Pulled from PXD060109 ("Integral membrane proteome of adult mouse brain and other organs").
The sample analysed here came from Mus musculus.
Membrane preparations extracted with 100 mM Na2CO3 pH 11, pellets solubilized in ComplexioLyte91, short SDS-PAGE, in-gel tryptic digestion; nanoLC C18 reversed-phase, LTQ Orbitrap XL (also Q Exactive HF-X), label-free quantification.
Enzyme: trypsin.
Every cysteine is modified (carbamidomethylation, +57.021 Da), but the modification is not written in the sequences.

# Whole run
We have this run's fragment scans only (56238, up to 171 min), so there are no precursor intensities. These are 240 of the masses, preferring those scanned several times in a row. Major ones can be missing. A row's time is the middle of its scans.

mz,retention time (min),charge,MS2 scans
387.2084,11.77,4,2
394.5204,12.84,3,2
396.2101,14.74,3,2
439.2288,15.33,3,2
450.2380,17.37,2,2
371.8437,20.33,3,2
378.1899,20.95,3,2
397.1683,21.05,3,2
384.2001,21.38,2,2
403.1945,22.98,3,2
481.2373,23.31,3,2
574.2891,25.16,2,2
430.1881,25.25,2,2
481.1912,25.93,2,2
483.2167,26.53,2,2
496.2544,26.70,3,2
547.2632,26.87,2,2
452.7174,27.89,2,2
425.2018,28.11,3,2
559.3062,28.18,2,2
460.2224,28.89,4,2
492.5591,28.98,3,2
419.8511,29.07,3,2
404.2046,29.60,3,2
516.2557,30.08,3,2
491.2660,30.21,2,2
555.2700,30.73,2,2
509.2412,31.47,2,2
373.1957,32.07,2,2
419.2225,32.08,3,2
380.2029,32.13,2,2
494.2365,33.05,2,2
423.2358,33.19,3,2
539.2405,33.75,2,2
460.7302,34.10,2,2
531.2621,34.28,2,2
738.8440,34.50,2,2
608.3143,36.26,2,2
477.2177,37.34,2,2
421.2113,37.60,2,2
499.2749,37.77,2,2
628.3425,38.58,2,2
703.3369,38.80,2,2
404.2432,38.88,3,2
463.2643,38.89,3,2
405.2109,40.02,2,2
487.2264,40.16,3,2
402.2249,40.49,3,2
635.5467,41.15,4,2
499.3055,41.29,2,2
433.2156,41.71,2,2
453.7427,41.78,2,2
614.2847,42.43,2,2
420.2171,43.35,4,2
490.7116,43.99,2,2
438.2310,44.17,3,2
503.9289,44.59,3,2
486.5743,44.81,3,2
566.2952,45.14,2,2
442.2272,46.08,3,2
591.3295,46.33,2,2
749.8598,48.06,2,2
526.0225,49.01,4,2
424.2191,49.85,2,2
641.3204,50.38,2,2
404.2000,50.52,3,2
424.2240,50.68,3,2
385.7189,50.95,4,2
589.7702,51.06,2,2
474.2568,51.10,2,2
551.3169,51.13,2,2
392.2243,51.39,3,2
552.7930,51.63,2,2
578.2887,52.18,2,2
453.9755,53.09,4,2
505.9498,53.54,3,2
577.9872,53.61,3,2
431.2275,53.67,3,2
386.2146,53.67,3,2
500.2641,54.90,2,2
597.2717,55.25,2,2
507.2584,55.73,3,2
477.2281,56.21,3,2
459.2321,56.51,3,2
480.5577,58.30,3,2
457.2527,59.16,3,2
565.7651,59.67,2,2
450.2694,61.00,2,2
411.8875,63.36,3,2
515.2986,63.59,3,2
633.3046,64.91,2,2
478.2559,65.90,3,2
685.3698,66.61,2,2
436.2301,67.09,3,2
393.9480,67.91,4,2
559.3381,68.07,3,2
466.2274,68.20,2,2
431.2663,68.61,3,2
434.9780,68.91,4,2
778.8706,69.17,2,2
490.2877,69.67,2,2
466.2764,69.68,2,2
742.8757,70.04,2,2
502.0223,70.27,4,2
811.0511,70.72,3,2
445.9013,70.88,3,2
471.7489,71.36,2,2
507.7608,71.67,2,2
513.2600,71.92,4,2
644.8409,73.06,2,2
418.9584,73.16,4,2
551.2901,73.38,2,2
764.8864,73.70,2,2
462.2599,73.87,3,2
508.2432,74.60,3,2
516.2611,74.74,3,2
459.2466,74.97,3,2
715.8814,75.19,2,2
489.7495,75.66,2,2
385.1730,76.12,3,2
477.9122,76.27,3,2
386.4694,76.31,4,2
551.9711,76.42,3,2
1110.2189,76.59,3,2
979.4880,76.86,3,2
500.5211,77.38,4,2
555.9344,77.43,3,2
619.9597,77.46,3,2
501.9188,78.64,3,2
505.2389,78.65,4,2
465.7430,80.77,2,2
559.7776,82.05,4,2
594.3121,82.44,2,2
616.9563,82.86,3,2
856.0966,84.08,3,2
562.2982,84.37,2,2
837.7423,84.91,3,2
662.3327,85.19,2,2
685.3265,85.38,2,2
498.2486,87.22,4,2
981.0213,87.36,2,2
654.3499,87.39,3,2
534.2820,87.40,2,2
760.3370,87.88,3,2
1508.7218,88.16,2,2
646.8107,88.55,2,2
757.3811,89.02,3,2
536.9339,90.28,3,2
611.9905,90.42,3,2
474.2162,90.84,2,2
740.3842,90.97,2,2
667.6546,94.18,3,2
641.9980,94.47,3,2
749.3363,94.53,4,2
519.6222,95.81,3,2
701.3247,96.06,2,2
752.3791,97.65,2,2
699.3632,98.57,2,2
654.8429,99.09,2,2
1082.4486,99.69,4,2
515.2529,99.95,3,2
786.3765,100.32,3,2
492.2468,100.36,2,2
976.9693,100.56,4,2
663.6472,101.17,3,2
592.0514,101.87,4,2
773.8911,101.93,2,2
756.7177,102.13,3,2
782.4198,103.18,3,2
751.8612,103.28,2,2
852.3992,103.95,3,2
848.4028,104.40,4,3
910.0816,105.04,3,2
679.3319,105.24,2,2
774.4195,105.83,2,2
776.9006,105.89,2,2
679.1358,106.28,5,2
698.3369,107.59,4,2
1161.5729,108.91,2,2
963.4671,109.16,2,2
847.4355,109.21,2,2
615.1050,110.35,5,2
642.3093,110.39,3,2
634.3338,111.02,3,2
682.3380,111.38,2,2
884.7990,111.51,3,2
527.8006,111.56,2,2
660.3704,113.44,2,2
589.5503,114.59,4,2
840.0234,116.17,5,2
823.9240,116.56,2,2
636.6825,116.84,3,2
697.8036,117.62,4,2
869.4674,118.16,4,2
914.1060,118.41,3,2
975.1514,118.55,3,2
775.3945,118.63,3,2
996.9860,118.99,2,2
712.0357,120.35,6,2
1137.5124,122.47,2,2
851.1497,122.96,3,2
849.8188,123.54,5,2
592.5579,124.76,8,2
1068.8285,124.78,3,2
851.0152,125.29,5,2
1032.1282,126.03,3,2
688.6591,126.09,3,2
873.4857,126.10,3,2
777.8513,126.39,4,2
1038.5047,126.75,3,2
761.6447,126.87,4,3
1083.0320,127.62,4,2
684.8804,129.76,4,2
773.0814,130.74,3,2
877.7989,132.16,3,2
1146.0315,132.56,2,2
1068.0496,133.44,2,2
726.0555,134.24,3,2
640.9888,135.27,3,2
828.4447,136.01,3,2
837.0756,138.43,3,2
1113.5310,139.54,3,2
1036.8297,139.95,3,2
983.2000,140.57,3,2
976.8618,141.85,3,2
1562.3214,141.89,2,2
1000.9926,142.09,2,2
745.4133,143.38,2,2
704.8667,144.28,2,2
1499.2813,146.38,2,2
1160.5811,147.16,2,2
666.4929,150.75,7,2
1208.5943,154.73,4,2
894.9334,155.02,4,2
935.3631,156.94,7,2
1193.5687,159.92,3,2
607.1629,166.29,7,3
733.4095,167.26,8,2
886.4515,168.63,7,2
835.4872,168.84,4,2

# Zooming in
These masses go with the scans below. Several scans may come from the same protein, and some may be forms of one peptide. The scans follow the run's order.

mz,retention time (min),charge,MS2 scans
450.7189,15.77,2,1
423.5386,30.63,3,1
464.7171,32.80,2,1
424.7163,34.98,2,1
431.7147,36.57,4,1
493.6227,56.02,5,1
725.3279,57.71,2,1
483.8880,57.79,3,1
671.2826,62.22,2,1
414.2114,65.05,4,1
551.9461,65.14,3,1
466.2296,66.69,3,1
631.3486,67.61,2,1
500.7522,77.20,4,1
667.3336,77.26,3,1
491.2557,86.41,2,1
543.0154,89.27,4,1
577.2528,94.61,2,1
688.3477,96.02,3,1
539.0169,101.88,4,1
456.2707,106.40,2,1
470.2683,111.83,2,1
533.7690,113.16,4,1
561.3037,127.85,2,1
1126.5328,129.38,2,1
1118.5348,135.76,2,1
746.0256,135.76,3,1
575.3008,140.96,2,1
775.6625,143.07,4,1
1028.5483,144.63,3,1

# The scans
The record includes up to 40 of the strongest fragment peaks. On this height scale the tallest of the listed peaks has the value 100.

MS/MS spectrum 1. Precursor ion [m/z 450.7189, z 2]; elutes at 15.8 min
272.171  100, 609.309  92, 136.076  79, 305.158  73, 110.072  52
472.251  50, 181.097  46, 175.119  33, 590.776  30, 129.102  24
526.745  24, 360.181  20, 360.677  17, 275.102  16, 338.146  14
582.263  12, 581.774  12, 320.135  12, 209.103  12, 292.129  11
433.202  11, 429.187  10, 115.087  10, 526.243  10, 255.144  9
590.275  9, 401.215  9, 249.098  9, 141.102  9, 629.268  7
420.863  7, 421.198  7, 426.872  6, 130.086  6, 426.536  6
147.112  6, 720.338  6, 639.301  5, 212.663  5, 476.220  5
Matched peaks: y2 272.17 | y5 609.31 | Y immonium 136.08 | y5(2+) 305.16 | H immonium 110.07 | y4 472.25 | y1 175.12 | y6-H2O(2+) 360.18 | y6-NH3(2+) 360.68 | b2-NH3 275.10 | int(HAE) 338.15 | int(HAE-H2O) 320.14 | int(HA) 209.10 | b2 292.13 | b3 429.19 | y2-NH3 255.14 | y3 401.22 | b5 629.27 | y6-NH3 720.34
Peptide: YQHAEPR
Confidence in the match: confident, 99%

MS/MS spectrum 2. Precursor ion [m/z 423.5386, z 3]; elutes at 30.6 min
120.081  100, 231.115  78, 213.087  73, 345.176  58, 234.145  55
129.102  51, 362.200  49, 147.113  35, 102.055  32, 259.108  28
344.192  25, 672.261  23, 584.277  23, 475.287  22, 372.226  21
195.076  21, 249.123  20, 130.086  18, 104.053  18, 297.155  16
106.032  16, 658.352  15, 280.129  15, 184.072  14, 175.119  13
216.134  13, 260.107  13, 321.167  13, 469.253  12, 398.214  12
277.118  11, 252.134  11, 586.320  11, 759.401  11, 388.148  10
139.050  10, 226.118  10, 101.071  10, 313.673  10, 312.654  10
Matched peaks: b2 213.09 | y1-H2O 129.10 | y1 147.11 | E immonium 102.06 | b2-H2O 195.08 | y1-NH3 130.09 | y6 658.35 | y7 759.40
Peptide: DPAPETPVAEDK
Confidence in the match: fairly confident, 90%

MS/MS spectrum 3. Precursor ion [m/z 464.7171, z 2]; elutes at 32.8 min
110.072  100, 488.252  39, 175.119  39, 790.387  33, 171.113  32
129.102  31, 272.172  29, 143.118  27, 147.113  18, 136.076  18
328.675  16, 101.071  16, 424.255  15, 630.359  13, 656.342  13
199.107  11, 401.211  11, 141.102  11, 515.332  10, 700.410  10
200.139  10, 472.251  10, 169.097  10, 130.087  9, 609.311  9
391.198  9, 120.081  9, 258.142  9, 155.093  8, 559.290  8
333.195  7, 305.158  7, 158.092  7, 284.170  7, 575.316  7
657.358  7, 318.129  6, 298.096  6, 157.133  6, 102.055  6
Relative to scan 1, the neutral mass is about 28.00 Da heavier. Recurring here: scan 1's y1, y2, y3, y4, y5 and y5(2+).
Matched peaks: H immonium 110.07 | y1 175.12 | y2 272.17 | Y immonium 136.08 | Q immonium 101.07 | y3 401.21 | y4 472.25 | y5 609.31 | y5(2+) 305.16 | y1-NH3 158.09 | E immonium 102.06
Peptide: (fo)-YQHAEPR
Confidence in the match: fairly confident, 85%

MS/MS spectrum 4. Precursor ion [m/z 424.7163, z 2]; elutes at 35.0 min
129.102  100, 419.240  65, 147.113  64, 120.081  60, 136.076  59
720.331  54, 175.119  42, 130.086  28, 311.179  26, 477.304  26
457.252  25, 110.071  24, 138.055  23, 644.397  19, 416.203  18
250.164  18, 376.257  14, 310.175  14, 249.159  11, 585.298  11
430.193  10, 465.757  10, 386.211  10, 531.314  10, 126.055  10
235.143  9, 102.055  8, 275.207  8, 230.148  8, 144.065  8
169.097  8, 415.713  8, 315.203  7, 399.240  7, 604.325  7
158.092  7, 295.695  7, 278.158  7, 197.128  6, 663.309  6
Matched peaks: y3 419.24 | F immonium 120.08 | y6 720.33 | y1 175.12 | precursor-NH3(2+) 416.20 | b4 430.19 | E immonium 102.06 | b2-NH3 169.10 | precursor-H2O(2+) 415.71 | y1-NH3 158.09 | y5 663.31
Peptide: KGEDPFR
Confidence in the match: confident, 98%

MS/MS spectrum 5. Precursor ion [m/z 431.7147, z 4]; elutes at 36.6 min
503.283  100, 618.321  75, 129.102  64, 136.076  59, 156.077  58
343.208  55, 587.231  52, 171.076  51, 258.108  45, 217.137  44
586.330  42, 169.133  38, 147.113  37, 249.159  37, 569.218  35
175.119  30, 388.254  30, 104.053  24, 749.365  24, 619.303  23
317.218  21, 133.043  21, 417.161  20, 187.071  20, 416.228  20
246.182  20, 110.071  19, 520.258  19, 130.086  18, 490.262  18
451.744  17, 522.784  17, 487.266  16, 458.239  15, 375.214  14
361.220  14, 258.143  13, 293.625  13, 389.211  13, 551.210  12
Matched peaks: y1-H2O 129.10 | y1 147.11 | M immonium 104.05 | C(cam) immonium 133.04 | b7(2+) 416.23 | H immonium 110.07 | y4 520.26 | y1-NH3 130.09 | b8(2+) 451.74 | b10(2+) 522.78 | b9(2+) 487.27 | y2-NH3 258.14 | y3 389.21
Peptide: KVDTHIHAAACMNQK
Confidence in the match: confident, 99%

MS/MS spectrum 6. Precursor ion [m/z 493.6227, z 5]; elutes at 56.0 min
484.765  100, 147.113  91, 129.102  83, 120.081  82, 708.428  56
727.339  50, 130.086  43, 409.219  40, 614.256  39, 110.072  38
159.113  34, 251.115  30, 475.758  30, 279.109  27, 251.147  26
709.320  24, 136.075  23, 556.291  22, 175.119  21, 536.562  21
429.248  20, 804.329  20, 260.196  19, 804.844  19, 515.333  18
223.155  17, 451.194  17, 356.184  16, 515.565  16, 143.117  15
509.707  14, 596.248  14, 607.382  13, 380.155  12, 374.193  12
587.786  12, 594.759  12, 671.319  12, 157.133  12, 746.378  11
Matched peaks: y1 147.11 | y1-H2O 129.10 | F immonium 120.08 | y1-NH3 130.09 | b4 409.22 | H immonium 110.07 | b2 251.15 | b5 556.29 | y14(3+) 536.56 | y14(2+) 804.33 | a2 223.16 | b6 671.32
Peptide: HITGFDSVDDESKHSGHM(ox)FSSK
Confidence in the match: fairly confident, 90%

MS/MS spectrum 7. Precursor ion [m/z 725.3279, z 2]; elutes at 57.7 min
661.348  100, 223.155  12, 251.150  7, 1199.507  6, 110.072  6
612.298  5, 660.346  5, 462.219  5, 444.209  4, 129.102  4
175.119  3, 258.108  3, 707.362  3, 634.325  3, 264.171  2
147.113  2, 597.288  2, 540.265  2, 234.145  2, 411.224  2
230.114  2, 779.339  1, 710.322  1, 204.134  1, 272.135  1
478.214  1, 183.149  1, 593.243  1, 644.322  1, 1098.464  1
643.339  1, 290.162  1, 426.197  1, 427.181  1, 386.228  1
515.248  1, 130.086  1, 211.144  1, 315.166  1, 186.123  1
Matched peaks: a2 223.16 | b2 251.15 | y11 1199.51 | H immonium 110.07 | y1-H2O 129.10 | y1 147.11 | y2 234.15 | y7 779.34 | y4 478.21 | y5 593.24 | y10 1098.46 | y1-NH3 130.09
Peptide: HITGFDSVDDESK
Confidence in the match: confident, 99%

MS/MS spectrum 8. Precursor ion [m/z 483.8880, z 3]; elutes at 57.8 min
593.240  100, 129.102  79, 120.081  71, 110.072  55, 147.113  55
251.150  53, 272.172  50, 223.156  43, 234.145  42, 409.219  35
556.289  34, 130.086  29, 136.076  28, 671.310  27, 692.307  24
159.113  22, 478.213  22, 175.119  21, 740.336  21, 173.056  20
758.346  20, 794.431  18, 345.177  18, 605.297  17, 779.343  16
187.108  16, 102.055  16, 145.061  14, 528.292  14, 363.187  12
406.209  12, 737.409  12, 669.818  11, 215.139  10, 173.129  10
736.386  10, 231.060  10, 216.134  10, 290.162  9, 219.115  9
Same neutral mass as scan 7, at another charge and at about the same time. Shared peaks include scan 7's b2, y1, y2, y4, y5 and y7.
Matched peaks: y5 593.24 | y1-H2O 129.10 | F immonium 120.08 | H immonium 110.07 | y1 147.11 | b2 251.15 | a2 223.16 | y2 234.15 | b4 409.22 | b5 556.29 | y1-NH3 130.09 | b6 671.31 | y6 692.31 | int(SV-CO) 159.11 | y4 478.21 | b7-H2O 740.34 | b7 758.35 | y3-H2O 345.18 | y7 779.34 | int(SV) 187.11 | E immonium 102.06 | a5 528.29 | y3 363.19 | int(IT) 215.14 | int(DD) 231.06 | y2-H2O 216.13
Peptide: HITGFDSVDDESK
Confidence in the match: confident, 99%

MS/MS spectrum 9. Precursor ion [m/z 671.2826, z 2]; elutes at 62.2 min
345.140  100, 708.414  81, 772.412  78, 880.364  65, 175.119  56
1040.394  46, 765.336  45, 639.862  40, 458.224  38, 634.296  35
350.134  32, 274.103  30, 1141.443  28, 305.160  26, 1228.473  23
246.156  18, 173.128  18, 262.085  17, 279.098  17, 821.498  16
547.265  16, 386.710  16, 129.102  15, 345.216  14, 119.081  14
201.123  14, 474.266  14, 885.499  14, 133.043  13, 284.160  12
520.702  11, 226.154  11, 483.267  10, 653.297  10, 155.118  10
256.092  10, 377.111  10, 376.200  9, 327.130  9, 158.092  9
Matched peaks: y7 880.36 | y1 175.12 | y8 1040.39 | y6 765.34 | y5 634.30 | y9 1141.44 | y10 1228.47 | y2 246.16 | a2 173.13 | b2 201.12 | y4 474.27 | C(cam) immonium 133.04 | b3-H2O 284.16 | y8(2+) 520.70 | int(TCD) 377.11 | y1-NH3 158.09
Peptide: LSTCDMCEVAR
Confidence in the match: confident, 99%

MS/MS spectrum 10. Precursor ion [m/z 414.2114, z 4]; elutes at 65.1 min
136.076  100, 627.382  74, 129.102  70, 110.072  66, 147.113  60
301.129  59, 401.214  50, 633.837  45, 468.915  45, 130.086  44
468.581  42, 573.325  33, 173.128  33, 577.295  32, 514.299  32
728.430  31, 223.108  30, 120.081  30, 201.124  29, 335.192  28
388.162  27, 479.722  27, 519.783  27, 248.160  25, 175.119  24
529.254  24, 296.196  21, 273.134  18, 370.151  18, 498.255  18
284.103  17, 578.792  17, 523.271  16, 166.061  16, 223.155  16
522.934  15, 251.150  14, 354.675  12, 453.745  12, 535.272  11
Matched peaks: Y immonium 136.08 | y1-H2O 129.10 | H immonium 110.07 | y1 147.11 | int(YH) 301.13 | y11(2+) 633.84 | y12(3+) 13C 468.92 | y1-NH3 130.09 | y12(3+) 468.58 | y10(2+) 577.30 | a2 223.11 | y3 335.19 | b3 388.16 | b8(2+) 479.72 | y9(2+) 519.78 | y2 248.16 | b9(2+) 529.25 | int(YH-CO) 273.13 | b3-H2O 370.15 | y4 498.26 | b10(2+) 578.79 | y13(3+) 13C 523.27 | int(HI-CO) 223.16 | y13(3+) 522.93 | int(HI) 251.15
Peptide: SYHIDADRVVYSTK
Confidence in the match: confident, 99%

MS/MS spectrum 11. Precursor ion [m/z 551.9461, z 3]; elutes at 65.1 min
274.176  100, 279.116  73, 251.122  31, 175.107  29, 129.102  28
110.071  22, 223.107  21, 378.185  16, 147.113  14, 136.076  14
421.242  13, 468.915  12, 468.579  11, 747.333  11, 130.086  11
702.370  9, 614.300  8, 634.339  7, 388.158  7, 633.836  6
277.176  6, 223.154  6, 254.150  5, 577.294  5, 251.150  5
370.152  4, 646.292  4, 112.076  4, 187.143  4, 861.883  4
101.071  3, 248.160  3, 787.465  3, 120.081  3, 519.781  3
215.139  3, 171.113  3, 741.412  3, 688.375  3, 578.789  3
The same neutral mass as scan 10, in a different charge state and at about the same time. Shared peaks include scan 10's b3, b10(2+), y1, y2, y9(2+), y10(2+), y11(2+) and y12(3+).
Matched peaks: b4(2+) 251.12 | y1-H2O 129.10 | H immonium 110.07 | a2 223.11 | y1 147.11 | Y immonium 136.08 | y12(3+) 13C 468.92 | y12(3+) 468.58 | y1-NH3 130.09 | y12(2+) 702.37 | y11(2+) 13C 634.34 | b3 388.16 | y11(2+) 633.84 | y10(2+) 577.29 | b3-H2O 370.15 | y2 248.16 | y9(2+) 519.78 | b10(2+) 578.79
Peptide: SYHIDADRVVYSTK
Confidence in the match: confident, 99%

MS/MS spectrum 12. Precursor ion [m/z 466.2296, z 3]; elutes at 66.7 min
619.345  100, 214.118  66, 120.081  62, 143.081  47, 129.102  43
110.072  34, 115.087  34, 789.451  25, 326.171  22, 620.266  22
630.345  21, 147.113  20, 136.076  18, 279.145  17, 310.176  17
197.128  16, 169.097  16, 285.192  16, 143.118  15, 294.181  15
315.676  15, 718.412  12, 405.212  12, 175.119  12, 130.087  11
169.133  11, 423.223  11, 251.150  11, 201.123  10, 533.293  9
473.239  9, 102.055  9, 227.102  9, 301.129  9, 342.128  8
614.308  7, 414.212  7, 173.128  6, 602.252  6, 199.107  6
Matched peaks: F immonium 120.08 | y1-H2O 129.10 | H immonium 110.07 | b5 620.27 | y5 630.35 | y1 147.11 | b2 279.15 | y5(2+) 315.68 | y1-NH3 130.09 | a2 251.15 | y4 533.29 | E immonium 102.06 | int(PED) 342.13 | b5-H2O 602.25
Peptide: (fo)-LHPEDFPEKEK
Confidence in the match: fairly confident, 85%

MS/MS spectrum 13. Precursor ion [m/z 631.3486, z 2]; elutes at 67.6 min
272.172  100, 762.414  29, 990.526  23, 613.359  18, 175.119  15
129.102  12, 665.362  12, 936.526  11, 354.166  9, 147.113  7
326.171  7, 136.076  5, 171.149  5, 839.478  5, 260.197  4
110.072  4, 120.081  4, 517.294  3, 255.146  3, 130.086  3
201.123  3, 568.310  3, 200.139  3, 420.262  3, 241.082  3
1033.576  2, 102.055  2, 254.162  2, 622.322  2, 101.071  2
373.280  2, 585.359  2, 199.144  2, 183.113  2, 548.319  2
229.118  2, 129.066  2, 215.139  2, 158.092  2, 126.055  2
Matched peaks: y2 272.17 | b9 990.53 | y1 175.12 | int(PPKLND) 665.36 | y8 936.53 | b3 326.17 | y7 839.48 | y9(2+) 517.29 | y2-NH3 255.15 | a2 201.12 | int(PKLND) 568.31 | int(PPPK) 420.26 | y9 1033.58 | y2-H2O 254.16 | b2 229.12 | y1-NH3 158.09
Peptide: (fo)-SLPPPKLNDPR
Confidence in the match: leaning, 80%
Runners-up: S(fo)LPPPKLNDPR (doubtful, 10%)

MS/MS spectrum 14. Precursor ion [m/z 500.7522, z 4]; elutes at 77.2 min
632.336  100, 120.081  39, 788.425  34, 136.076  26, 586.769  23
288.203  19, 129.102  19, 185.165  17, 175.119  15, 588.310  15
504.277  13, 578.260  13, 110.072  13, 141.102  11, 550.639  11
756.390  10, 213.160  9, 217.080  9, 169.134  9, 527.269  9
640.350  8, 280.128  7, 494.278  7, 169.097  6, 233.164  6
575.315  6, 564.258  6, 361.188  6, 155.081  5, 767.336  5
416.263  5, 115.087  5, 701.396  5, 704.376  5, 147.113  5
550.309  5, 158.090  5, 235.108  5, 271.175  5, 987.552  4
Matched peaks: y6 632.34 | F immonium 120.08 | Y immonium 136.08 | b9(2+) 586.77 | y2 288.20 | y1 175.12 | y4 504.28 | b9-NH3(2+) 578.26 | int(SE) 217.08 | y5 575.32 | b6 767.34 | y1-NH3 158.09 | a2 235.11 | y2-NH3 271.18
Peptide: FDKFNDKYNPVGASELR
Confidence in the match: fairly confident, 90%

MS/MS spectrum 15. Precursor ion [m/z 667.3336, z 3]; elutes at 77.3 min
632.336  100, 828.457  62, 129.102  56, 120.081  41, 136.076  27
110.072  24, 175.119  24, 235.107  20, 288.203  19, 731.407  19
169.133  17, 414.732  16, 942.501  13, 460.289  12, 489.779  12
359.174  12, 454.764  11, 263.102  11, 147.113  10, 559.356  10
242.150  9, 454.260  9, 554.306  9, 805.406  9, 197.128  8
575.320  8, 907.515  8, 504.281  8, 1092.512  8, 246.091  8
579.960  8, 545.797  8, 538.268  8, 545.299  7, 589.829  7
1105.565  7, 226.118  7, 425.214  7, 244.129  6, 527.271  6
Same neutral mass as scan 14, at another charge and at about the same time. Shared peaks include scan 14's y1, y2, y4, y5 and y6.
Matched peaks: y6 632.34 | y8 828.46 | F immonium 120.08 | Y immonium 136.08 | y1 175.12 | a2 235.11 | y2 288.20 | y7 731.41 | int(PV-CO) 169.13 | y8(2+) 414.73 | y9 942.50 | b2 263.10 | y14(2+) 805.41 | int(PV) 197.13 | y5 575.32 | y4 504.28 | b4 538.27 | y10 1105.57 | y4-NH3(2+) 244.13
Peptide: FDKFNDKYNPVGASELR
Confidence in the match: confident, 99%

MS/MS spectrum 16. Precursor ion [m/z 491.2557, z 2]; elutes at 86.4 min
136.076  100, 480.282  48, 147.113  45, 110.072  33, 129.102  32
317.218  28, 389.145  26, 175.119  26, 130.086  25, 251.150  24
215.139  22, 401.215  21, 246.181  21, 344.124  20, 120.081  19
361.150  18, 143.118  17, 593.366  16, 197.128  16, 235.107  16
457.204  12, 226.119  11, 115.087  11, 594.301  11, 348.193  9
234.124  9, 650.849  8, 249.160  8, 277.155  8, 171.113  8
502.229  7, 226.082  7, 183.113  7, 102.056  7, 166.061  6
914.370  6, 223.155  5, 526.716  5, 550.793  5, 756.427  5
Matched peaks: Y immonium 136.08 | y4 480.28 | y1 147.11 | y1-H2O 129.10 | y3 317.22 | b3 389.15 | y1-NH3 130.09 | y2 246.18 | a3 361.15 | int(AV-CO) 143.12 | y5 593.37 | int(YA) 235.11 | int(LYA) 348.19 | int(YL-CO) 249.16 | int(YL) 277.16 | int(AV) 171.11 | b4 502.23 | b2 226.08 | y6 756.43
Peptide: (pyro)-QNYLYAVK
Confidence in the match: confident, 99%

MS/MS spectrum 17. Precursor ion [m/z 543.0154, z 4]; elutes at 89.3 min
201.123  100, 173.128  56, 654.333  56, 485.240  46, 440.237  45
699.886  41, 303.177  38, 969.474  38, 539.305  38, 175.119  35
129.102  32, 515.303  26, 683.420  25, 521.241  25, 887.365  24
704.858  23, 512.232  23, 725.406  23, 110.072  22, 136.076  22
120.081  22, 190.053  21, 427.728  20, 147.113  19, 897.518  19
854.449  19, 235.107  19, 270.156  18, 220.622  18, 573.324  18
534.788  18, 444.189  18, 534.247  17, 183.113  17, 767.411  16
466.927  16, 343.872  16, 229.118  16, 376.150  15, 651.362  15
Matched peaks: int(TV) 201.12 | int(TV-CO) 173.13 | y6 654.33 | y9(2+) 485.24 | y4 440.24 | y3 303.18 | y9 969.47 | y5 539.31 | y1 175.12 | b7 887.37 | b4 512.23 | H immonium 110.07 | Y immonium 136.08 | y8(2+) 427.73 | y8 854.45 | y5(2+) 270.16 | y4(2+) 220.62 | b7(2+) 444.19 | int(TV-H2O) 183.11 | y7 767.41 | int(DL) 229.12 | int(PYD) 376.15
Peptide: LNM(ox)HPYDLTVDSLDVHAGR
Confidence in the match: confident, 99%

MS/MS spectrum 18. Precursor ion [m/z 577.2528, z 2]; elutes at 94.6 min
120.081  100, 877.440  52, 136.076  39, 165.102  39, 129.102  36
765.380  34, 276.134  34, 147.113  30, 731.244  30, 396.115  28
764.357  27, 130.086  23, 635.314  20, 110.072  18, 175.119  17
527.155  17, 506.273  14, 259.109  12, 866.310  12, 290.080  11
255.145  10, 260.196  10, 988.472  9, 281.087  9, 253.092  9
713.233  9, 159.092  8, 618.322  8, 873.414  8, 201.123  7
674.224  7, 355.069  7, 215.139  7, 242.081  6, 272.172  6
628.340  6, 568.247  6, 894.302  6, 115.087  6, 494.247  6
Matched peaks: F immonium 120.08 | Y immonium 136.08 | y1-H2O 129.10 | y1 147.11 | b6 731.24 | b3 396.12 | y1-NH3 130.09 | H immonium 110.07 | b4 527.16 | a7 866.31 | y2 260.20 | b2 281.09 | a2 253.09 | b6-H2O 713.23 | y7 873.41 | b5 674.22 | precursor-H2O(2+) 568.25 | b7 894.30
Peptide: (fo)-DHDMFGYIK
Confidence in the match: fairly confident, 85%

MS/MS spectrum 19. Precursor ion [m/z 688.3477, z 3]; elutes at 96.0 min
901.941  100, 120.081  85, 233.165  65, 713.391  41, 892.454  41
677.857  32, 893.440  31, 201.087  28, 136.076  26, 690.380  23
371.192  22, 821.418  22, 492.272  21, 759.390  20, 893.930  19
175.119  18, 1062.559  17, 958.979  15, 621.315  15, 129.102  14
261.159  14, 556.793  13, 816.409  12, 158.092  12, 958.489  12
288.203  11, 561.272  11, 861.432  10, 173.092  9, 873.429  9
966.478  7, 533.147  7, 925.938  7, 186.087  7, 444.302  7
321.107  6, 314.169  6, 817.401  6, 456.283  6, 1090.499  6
Matched peaks: y16(2+) 901.94 | F immonium 120.08 | a2 233.17 | y12(2+) 677.86 | Y immonium 136.08 | y9(2+) 492.27 | y13(2+) 759.39 | y1 175.12 | y11(2+) 621.32 | b2 261.16 | y10(2+) 556.79 | y14(2+) 816.41 | y1-NH3 158.09 | y17(2+) 958.49 | y15(2+) 873.43 | y3 444.30
Peptide: FLGNNYLEEGPVGNDIRR
Confidence in the match: confident, 99%
Another precursor seems to contribute: AEIGIAMGSGTAVAK, charge 2, m/z 688.37; its peaks: b2 201.09 | b3 314.17 | b4 371.19 | y8 690.38 | y9 821.42 | y10 892.45 | y12 1062.56

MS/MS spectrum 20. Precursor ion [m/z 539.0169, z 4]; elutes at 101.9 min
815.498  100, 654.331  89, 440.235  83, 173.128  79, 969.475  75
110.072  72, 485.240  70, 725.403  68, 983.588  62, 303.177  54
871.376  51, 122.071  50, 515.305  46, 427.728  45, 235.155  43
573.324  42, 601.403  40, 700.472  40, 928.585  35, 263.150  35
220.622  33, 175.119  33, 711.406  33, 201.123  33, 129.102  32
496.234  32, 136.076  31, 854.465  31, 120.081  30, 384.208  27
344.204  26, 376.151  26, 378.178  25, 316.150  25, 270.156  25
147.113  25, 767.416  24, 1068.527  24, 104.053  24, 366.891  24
Against scan 17, the neutral mass is about 15.99 Da lighter. Shared peaks include scan 17's y4, y4(2+), y5(2+), y6, y7, y8(2+), y9 and y9(2+). Shifted by that mass: scan 17's b4 to 496.23, b7 to 871.38.
Matched peaks: y6 654.33 | y4 440.24 | int(TV-CO) 173.13 | y9 969.48 | H immonium 110.07 | y9(2+) 485.24 | y3 303.18 | b7 871.38 | y8(2+) 427.73 | y4(2+) 220.62 | y1 175.12 | int(TV) 201.12 | b4 496.23 | Y immonium 136.08 | y7(2+) 384.21 | int(PYD) 376.15 | int(TVD) 316.15 | y5(2+) 270.16 | y7 767.42 | M immonium 104.05
Peptide: LNMHPYDLTVDSLDVHAGR
Confidence in the match: confident, 99%

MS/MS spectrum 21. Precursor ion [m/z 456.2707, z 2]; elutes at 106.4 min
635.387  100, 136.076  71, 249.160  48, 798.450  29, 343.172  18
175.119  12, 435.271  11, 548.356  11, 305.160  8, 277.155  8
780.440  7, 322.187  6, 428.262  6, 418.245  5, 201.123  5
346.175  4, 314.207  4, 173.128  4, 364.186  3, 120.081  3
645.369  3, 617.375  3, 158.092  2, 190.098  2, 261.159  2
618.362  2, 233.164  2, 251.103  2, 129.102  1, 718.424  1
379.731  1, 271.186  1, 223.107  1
Matched peaks: y5 635.39 | Y immonium 136.08 | a2 249.16 | y6 798.45 | y1 175.12 | y3 435.27 | y4 548.36 | y2-NH3 305.16 | b2 277.16 | y6-H2O 780.44 | y2 322.19 | y3-NH3 418.25 | int(SL) 201.12 | b3-H2O 346.18 | int(SLL) 314.21 | int(SL-CO) 173.13 | b3 364.19 | F immonium 120.08 | y5-H2O 617.38 | y1-NH3 158.09 | int(LF) 261.16 | y5-NH3 618.36 | int(LF-CO) 233.16 | int(YS) 251.10 | int(YS-CO) 223.11
Peptide: LYSLLFR
Confidence in the match: confident, 99%

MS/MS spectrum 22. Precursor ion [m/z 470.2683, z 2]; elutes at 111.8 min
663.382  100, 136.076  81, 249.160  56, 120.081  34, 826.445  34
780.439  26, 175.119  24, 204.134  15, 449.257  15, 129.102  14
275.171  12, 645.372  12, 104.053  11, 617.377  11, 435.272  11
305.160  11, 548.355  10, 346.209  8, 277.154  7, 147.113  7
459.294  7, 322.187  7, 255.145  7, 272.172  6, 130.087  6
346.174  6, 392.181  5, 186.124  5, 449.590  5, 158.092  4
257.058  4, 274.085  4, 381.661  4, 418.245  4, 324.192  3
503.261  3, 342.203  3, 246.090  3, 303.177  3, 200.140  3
Relative to scan 21, the neutral mass is about 28.00 Da heavier. Recurring here: scan 21's b2, y1, y2, y3 and y4. Moved by the same mass: scan 21's b3 to 392.18, y5 to 663.38, y6 to 826.45.
Matched peaks: y5 663.38 | Y immonium 136.08 | a2 249.16 | F immonium 120.08 | y6 826.45 | y1 175.12 | y5-H2O 645.37 | y3 435.27 | y2-NH3 305.16 | y4 548.36 | b2 277.15 | y2 322.19 | b3 392.18 | y1-NH3 158.09 | y3-NH3 418.25 | int(S(fo)LL-H2O) 324.19 | int(S(fo)LL) 342.20
Peptide: LYS(fo)LLFR
Confidence in the match: fairly confident, 90%

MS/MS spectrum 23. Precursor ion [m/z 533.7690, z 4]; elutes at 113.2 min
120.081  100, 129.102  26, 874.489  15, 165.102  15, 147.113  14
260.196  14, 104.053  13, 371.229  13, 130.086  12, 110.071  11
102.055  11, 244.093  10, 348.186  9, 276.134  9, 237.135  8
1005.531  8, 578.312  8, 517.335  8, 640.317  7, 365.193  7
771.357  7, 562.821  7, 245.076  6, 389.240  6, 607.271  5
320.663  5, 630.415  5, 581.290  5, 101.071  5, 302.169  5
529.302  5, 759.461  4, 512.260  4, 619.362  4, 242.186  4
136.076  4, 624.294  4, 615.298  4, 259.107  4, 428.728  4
Matched peaks: F immonium 120.08 | y1-H2O 129.10 | y7 874.49 | y1 147.11 | y2 260.20 | M immonium 104.05 | y3-H2O 371.23 | y1-NH3 130.09 | H immonium 110.07 | E immonium 102.06 | int(NE) 244.09 | b2 276.13 | int(VH) 237.14 | y8 1005.53 | y4 517.34 | b5 640.32 | int(QVH) 365.19 | b6 771.36 | int(DE) 245.08 | y3 389.24 | b5(2+) 320.66 | y5 630.42 | Q immonium 101.07 | y6 759.46 | b4 512.26 | y2-H2O 242.19 | b2-NH3 259.11
Peptide: FQVHQMLNEMDELKELK
Confidence in the match: confident, 99%

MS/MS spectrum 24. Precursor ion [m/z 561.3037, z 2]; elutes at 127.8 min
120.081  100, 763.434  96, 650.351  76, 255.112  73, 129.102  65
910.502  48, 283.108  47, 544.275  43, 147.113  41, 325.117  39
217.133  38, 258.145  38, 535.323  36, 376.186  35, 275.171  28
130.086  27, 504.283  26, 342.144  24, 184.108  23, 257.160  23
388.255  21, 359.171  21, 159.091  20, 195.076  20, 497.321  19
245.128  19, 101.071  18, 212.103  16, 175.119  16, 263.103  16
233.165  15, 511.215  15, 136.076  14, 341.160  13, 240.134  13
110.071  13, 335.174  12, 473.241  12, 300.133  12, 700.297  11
Matched peaks: F immonium 120.08 | y6 763.43 | y5 650.35 | y1-H2O 129.10 | y7 910.50 | y1 147.11 | int(PF-CO) 217.13 | y2-NH3 258.15 | y4 535.32 | int(FLD) 376.19 | y2 275.17 | y1-NH3 130.09 | y8(2+) 504.28 | b3-NH3 342.14 | a2 184.11 | y2-H2O 257.16 | y3 388.26 | b3 359.17 | b2-NH3 195.08 | int(PF) 245.13 | Q immonium 101.07 | b2 212.10 | int(DF) 263.10 | b3-H2O 341.16 | int(PFLD) 473.24
Peptide: NPFLDFLQK
Confidence in the match: confident, 99%

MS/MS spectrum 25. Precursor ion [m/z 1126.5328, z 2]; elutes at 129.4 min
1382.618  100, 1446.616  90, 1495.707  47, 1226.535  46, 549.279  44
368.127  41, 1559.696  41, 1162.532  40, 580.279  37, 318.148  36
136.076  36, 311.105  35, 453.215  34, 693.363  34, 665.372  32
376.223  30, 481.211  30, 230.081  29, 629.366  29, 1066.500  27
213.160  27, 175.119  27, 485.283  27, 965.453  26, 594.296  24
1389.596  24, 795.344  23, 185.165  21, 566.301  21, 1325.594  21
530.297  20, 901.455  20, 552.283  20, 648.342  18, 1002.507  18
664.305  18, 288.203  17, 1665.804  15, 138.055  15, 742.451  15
Matched peaks: y12-CH4SO 1382.62 | y12 1446.62 | y13-CH4SO 1495.71 | y10 1226.54 | y4 549.28 | int(YM(ox)G) 368.13 | y13 1559.70 | y10-CH4SO 1162.53 | b5 580.28 | int(M(ox)GL) 318.15 | Y immonium 136.08 | int(YM(ox)) 311.11 | b6 693.36 | a6 665.37 | b3 376.22 | int(YM(ox)GL) 481.21 | b6-CH4SO 629.37 | y9 1066.50 | b2 213.16 | y1 175.12 | y4-CH4SO 485.28 | y8 965.45 | y11 1389.60 | y6 795.34 | a2 185.17 | y11-CH4SO 1325.59 | y8-CH4SO 901.46 | a5 552.28 | y9-CH4SO 1002.51 | y5 664.31 | y2 288.20 | y15-CH4SO 1665.80 | b7-CH4SO 742.45
Peptide: LVYM(ox)GLLGYCTGLMDNM(ox)LR
Confidence in the match: confident, 99%

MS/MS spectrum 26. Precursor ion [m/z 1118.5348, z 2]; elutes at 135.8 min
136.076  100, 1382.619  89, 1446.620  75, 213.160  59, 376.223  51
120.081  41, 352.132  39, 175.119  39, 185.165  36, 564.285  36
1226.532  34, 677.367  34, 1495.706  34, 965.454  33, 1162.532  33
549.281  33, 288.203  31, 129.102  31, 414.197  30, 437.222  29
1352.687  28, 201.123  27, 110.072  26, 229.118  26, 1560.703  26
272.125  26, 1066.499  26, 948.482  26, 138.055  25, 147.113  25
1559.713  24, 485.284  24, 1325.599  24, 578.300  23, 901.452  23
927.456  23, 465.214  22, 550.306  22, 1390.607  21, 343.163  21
Relative to scan 25, this peptide measures about 16.00 Da lighter. Shared peaks include that scan's y1, y2, y4, y8, y9, y10, y12 and y13. Shifted by that mass: that scan's b5 to 564.29, b6 to 677.37.
Matched peaks: Y immonium 136.08 | y12-CH4SO 1382.62 | y12 1446.62 | b2 213.16 | b3 376.22 | int(YMG) 352.13 | y1 175.12 | a2 185.17 | b5 564.29 | y10 1226.53 | b6 677.37 | y13-CH4SO 1495.71 | y8 965.45 | y10-CH4SO 1162.53 | y4 549.28 | y2 288.20 | y13 13C 1560.70 | y9 1066.50 | y13 1559.71 | y4-CH4SO 485.28 | y11-CH4SO 1325.60 | y8-CH4SO 901.45 | int(YMGL) 465.21
Peptide: LVYMGLLGYCTGLMDNM(ox)LR
Confidence in the match: fairly confident, 85%
Runners-up: LVYMGLLGYCTGLM(ox)DNMLR (doubtful, 10%)

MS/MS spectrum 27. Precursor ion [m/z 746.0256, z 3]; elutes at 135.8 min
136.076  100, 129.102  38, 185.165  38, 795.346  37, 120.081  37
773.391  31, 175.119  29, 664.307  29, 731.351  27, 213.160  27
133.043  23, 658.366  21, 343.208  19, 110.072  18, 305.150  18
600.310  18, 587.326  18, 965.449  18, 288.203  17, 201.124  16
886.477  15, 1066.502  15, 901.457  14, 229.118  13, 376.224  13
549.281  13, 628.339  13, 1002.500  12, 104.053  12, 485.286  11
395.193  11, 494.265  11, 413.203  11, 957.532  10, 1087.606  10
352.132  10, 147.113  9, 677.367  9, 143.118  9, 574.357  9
Same neutral mass as scan 26, at another charge and at about the same time. The peaks in common include that scan's b2, b3, b6, y1, y2, y4, y8 and y9.
Matched peaks: Y immonium 136.08 | a2 185.17 | y6 795.35 | y1 175.12 | y5 664.31 | y6-CH4SO 731.35 | b2 213.16 | C(cam) immonium 133.04 | y5-CH4SO 600.31 | y8 965.45 | y2 288.20 | y9 1066.50 | y8-CH4SO 901.46 | b3 376.22 | y4 549.28 | y9-CH4SO 1002.50 | M immonium 104.05 | y4-CH4SO 485.29 | int(YMG) 352.13 | b6 677.37
Peptide: LVYMGLLGYCTGLMDNM(ox)LR
Confidence in the match: confident, 99%

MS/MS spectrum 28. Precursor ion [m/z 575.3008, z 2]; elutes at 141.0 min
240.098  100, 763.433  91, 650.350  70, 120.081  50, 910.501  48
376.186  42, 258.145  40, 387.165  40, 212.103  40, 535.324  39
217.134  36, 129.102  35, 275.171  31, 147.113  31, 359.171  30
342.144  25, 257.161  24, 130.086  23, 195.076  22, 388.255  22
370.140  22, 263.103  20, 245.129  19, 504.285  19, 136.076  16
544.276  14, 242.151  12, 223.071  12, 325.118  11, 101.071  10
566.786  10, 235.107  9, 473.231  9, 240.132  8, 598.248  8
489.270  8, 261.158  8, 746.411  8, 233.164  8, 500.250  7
Compared with scan 24, the neutral mass is about 27.99 Da heavier. The peaks in common include scan 24's y1, y2, y3, y4, y5, y6, y7 and y8(2+). Moved by the same mass: that scan's b2 to 240.10, b3 to 387.17.
Matched peaks: b2 240.10 | y6 763.43 | y5 650.35 | F immonium 120.08 | y7 910.50 | int(FLD) 376.19 | y2-NH3 258.15 | b3 387.17 | a2 212.10 | y4 535.32 | int(PF-CO) 217.13 | y1-H2O 129.10 | y2 275.17 | y1 147.11 | a3 359.17 | y2-H2O 257.16 | y1-NH3 130.09 | y3 388.26 | b3-NH3 370.14 | int(DF) 263.10 | int(PF) 245.13 | y8(2+) 504.29 | int(LQ) 242.15 | b2-NH3 223.07 | Q immonium 101.07 | precursor-NH3(2+) 566.79 | int(DF-CO) 235.11 | b5-NH3 598.25 | int(LDFL) 489.27 | int(FL) 261.16 | y6-NH3 746.41 | int(FL-CO) 233.16 | b4 500.25
Peptide: (fo)-NPFLDFLQK
Confidence in the match: leaning, 70%

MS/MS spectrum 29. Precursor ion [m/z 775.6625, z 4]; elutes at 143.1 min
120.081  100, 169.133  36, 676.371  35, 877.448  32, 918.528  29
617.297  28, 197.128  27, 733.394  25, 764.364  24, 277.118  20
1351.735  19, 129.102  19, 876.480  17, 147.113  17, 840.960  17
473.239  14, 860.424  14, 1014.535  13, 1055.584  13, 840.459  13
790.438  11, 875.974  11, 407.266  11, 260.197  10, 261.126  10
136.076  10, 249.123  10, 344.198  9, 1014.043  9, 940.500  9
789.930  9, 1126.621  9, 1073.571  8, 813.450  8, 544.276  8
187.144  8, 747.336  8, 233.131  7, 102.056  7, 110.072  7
Matched peaks: F immonium 120.08 | y12(2+) 676.37 | b7 877.45 | y8 918.53 | b5 617.30 | b2-CH4SO 197.13 | y13(2+) 733.39 | b6 764.36 | int(FE) 277.12 | y12 1351.74 | y1-H2O 129.10 | y16(2+) 13C 876.48 | y1 147.11 | y15(2+) 13C 840.96 | int(PVFE) 473.24 | b7-NH3 860.42 | y9 1055.58 | y15(2+) 840.46 | y14(2+) 13C 790.44 | y16(2+) 875.97 | y3 407.27 | y2 260.20 | b2 261.13 | int(FE-CO) 249.12 | int(PVF) 344.20 | y18(2+) 1014.04 | y17(2+) 940.50 | y14(2+) 789.93 | y10 1126.62 | b9 1073.57 | b7-CH4SO 813.45 | int(PVFEA) 544.28 | b6-NH3 747.34 | a2 233.13 | E immonium 102.06 | H immonium 110.07
Peptide: M(ox)LENIFLPVFEATINPQAHPDLSVFLK
Confidence in the match: confident, 99%

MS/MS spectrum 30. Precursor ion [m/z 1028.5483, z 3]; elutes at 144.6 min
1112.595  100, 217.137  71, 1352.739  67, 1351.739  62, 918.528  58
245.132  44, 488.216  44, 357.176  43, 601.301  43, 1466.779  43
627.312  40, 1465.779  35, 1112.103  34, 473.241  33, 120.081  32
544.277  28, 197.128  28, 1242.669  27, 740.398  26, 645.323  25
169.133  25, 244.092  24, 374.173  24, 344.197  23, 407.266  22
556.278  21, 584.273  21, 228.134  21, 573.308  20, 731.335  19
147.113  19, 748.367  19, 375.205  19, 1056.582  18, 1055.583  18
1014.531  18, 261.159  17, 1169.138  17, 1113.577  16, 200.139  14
Relative to scan 29, the neutral mass is about 16.00 Da lighter. Shared peaks include that scan's y1, y3, y8, y9 and y12. Shifted by that mass: that scan's b2 to 245.13, b5 to 601.30, b6 to 748.37.
Matched peaks: a2 217.14 | y12 13C 1352.74 | y12 1351.74 | y8 918.53 | b2 245.13 | b4 488.22 | int(LEN) 357.18 | b5 601.30 | y13 13C 1466.78 | y13 1465.78 | y20(2+) 1112.10 | int(PVFE) 473.24 | F immonium 120.08 | int(PVFEA) 544.28 | int(PV) 197.13 | int(PVFEAT) 645.32 | int(PV-CO) 169.13 | int(EN) 244.09 | b3 374.17 | int(PVF) 344.20 | y3 407.27 | b5-NH3 584.27 | int(NI) 228.13 | a5 573.31 | y1 147.11 | b6 748.37 | int(NIF) 375.21 | y9 13C 1056.58 | y9 1055.58 | int(IF) 261.16 | int(NI-CO) 200.14
Peptide: MLENIFLPVFEATINPQAHPDLSVFLK
Confidence in the match: fairly confident, 90%

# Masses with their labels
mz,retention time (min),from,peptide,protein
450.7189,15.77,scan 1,YQHAEPR,Ampd1
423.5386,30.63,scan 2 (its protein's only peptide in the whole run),DPAPETPVAEDK,Rest (rests on one peptide)
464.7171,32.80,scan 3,(fo)-YQHAEPR,Ampd1
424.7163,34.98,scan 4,KGEDPFR,Ampd1
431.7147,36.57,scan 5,KVDTHIHAAACMNQK,Ampd1 (or a close relative)
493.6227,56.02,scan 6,HITGFDSVDDESKHSGHM(ox)FSSK,Ampd1
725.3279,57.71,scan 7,HITGFDSVDDESK,Ampd1
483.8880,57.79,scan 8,HITGFDSVDDESK,Ampd1
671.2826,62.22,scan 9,LSTCDMCEVAR,Ampd1
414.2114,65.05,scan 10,SYHIDADRVVYSTK,Ampd1
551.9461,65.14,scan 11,SYHIDADRVVYSTK,Ampd1
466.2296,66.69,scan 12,(fo)-LHPEDFPEKEK,Ndufc2
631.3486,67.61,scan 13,(fo)-SLPPPKLNDPR (site uncertain),Ndufc2
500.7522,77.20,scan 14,FDKFNDKYNPVGASELR,Ampd1
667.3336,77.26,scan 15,FDKFNDKYNPVGASELR,Ampd1
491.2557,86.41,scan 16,(pyro)-QNYLYAVK,Ndufc2
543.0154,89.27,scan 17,LNM(ox)HPYDLTVDSLDVHAGR,Ampd1
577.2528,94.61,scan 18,(fo)-DHDMFGYIK,Ndufc2
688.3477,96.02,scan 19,FLGNNYLEEGPVGNDIRR,Ampd1
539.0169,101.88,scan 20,LNMHPYDLTVDSLDVHAGR,Ampd1
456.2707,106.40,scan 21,LYSLLFR,Uqcr10
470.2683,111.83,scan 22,LYS(fo)LLFR,Uqcr10
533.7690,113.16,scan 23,FQVHQMLNEMDELKELK,Ampd1
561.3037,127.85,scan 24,NPFLDFLQK,Ampd1
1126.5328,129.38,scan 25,LVYM(ox)GLLGYCTGLMDNM(ox)LR,Ndufc2
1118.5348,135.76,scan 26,LVYMGLLGYCTGLMDNM(ox)LR (site uncertain),Ndufc2
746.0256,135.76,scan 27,LVYMGLLGYCTGLMDNM(ox)LR,Ndufc2
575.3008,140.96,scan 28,(fo)-NPFLDFLQK (uncertain),"Ampd1, if the peptide is right"
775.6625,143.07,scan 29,M(ox)LENIFLPVFEATINPQAHPDLSVFLK,Ampd1
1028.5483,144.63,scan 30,MLENIFLPVFEATINPQAHPDLSVFLK,Ampd1

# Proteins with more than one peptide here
- Scans 1, 3, 4, 5, 6, 7, 8, 9, 10, 11, 14, 15, 17, 19, 20, 23, 24, 29 and 30: 13 peptides of AMP deaminase 1 (Ampd1, Q3V1D3). These scans cover residues 188-194, 269-285, 297-311, 320-333, 346-364, 370-386, 417-423, 476-524, 630-638, 672-682 and 698-715 of its 745 residues. 1 of the peptides could also come from a close relative. Scan 28 may belong here too.
- Scans 12, 13, 16, 18, 25, 26 and 27: 5 peptides of NADH dehydrogenase [ubiquinone] 1 subunit C2 (Ndufc2, Q9CQ54). These scans cover residues 20-49 and 79-106 of its 120 residues.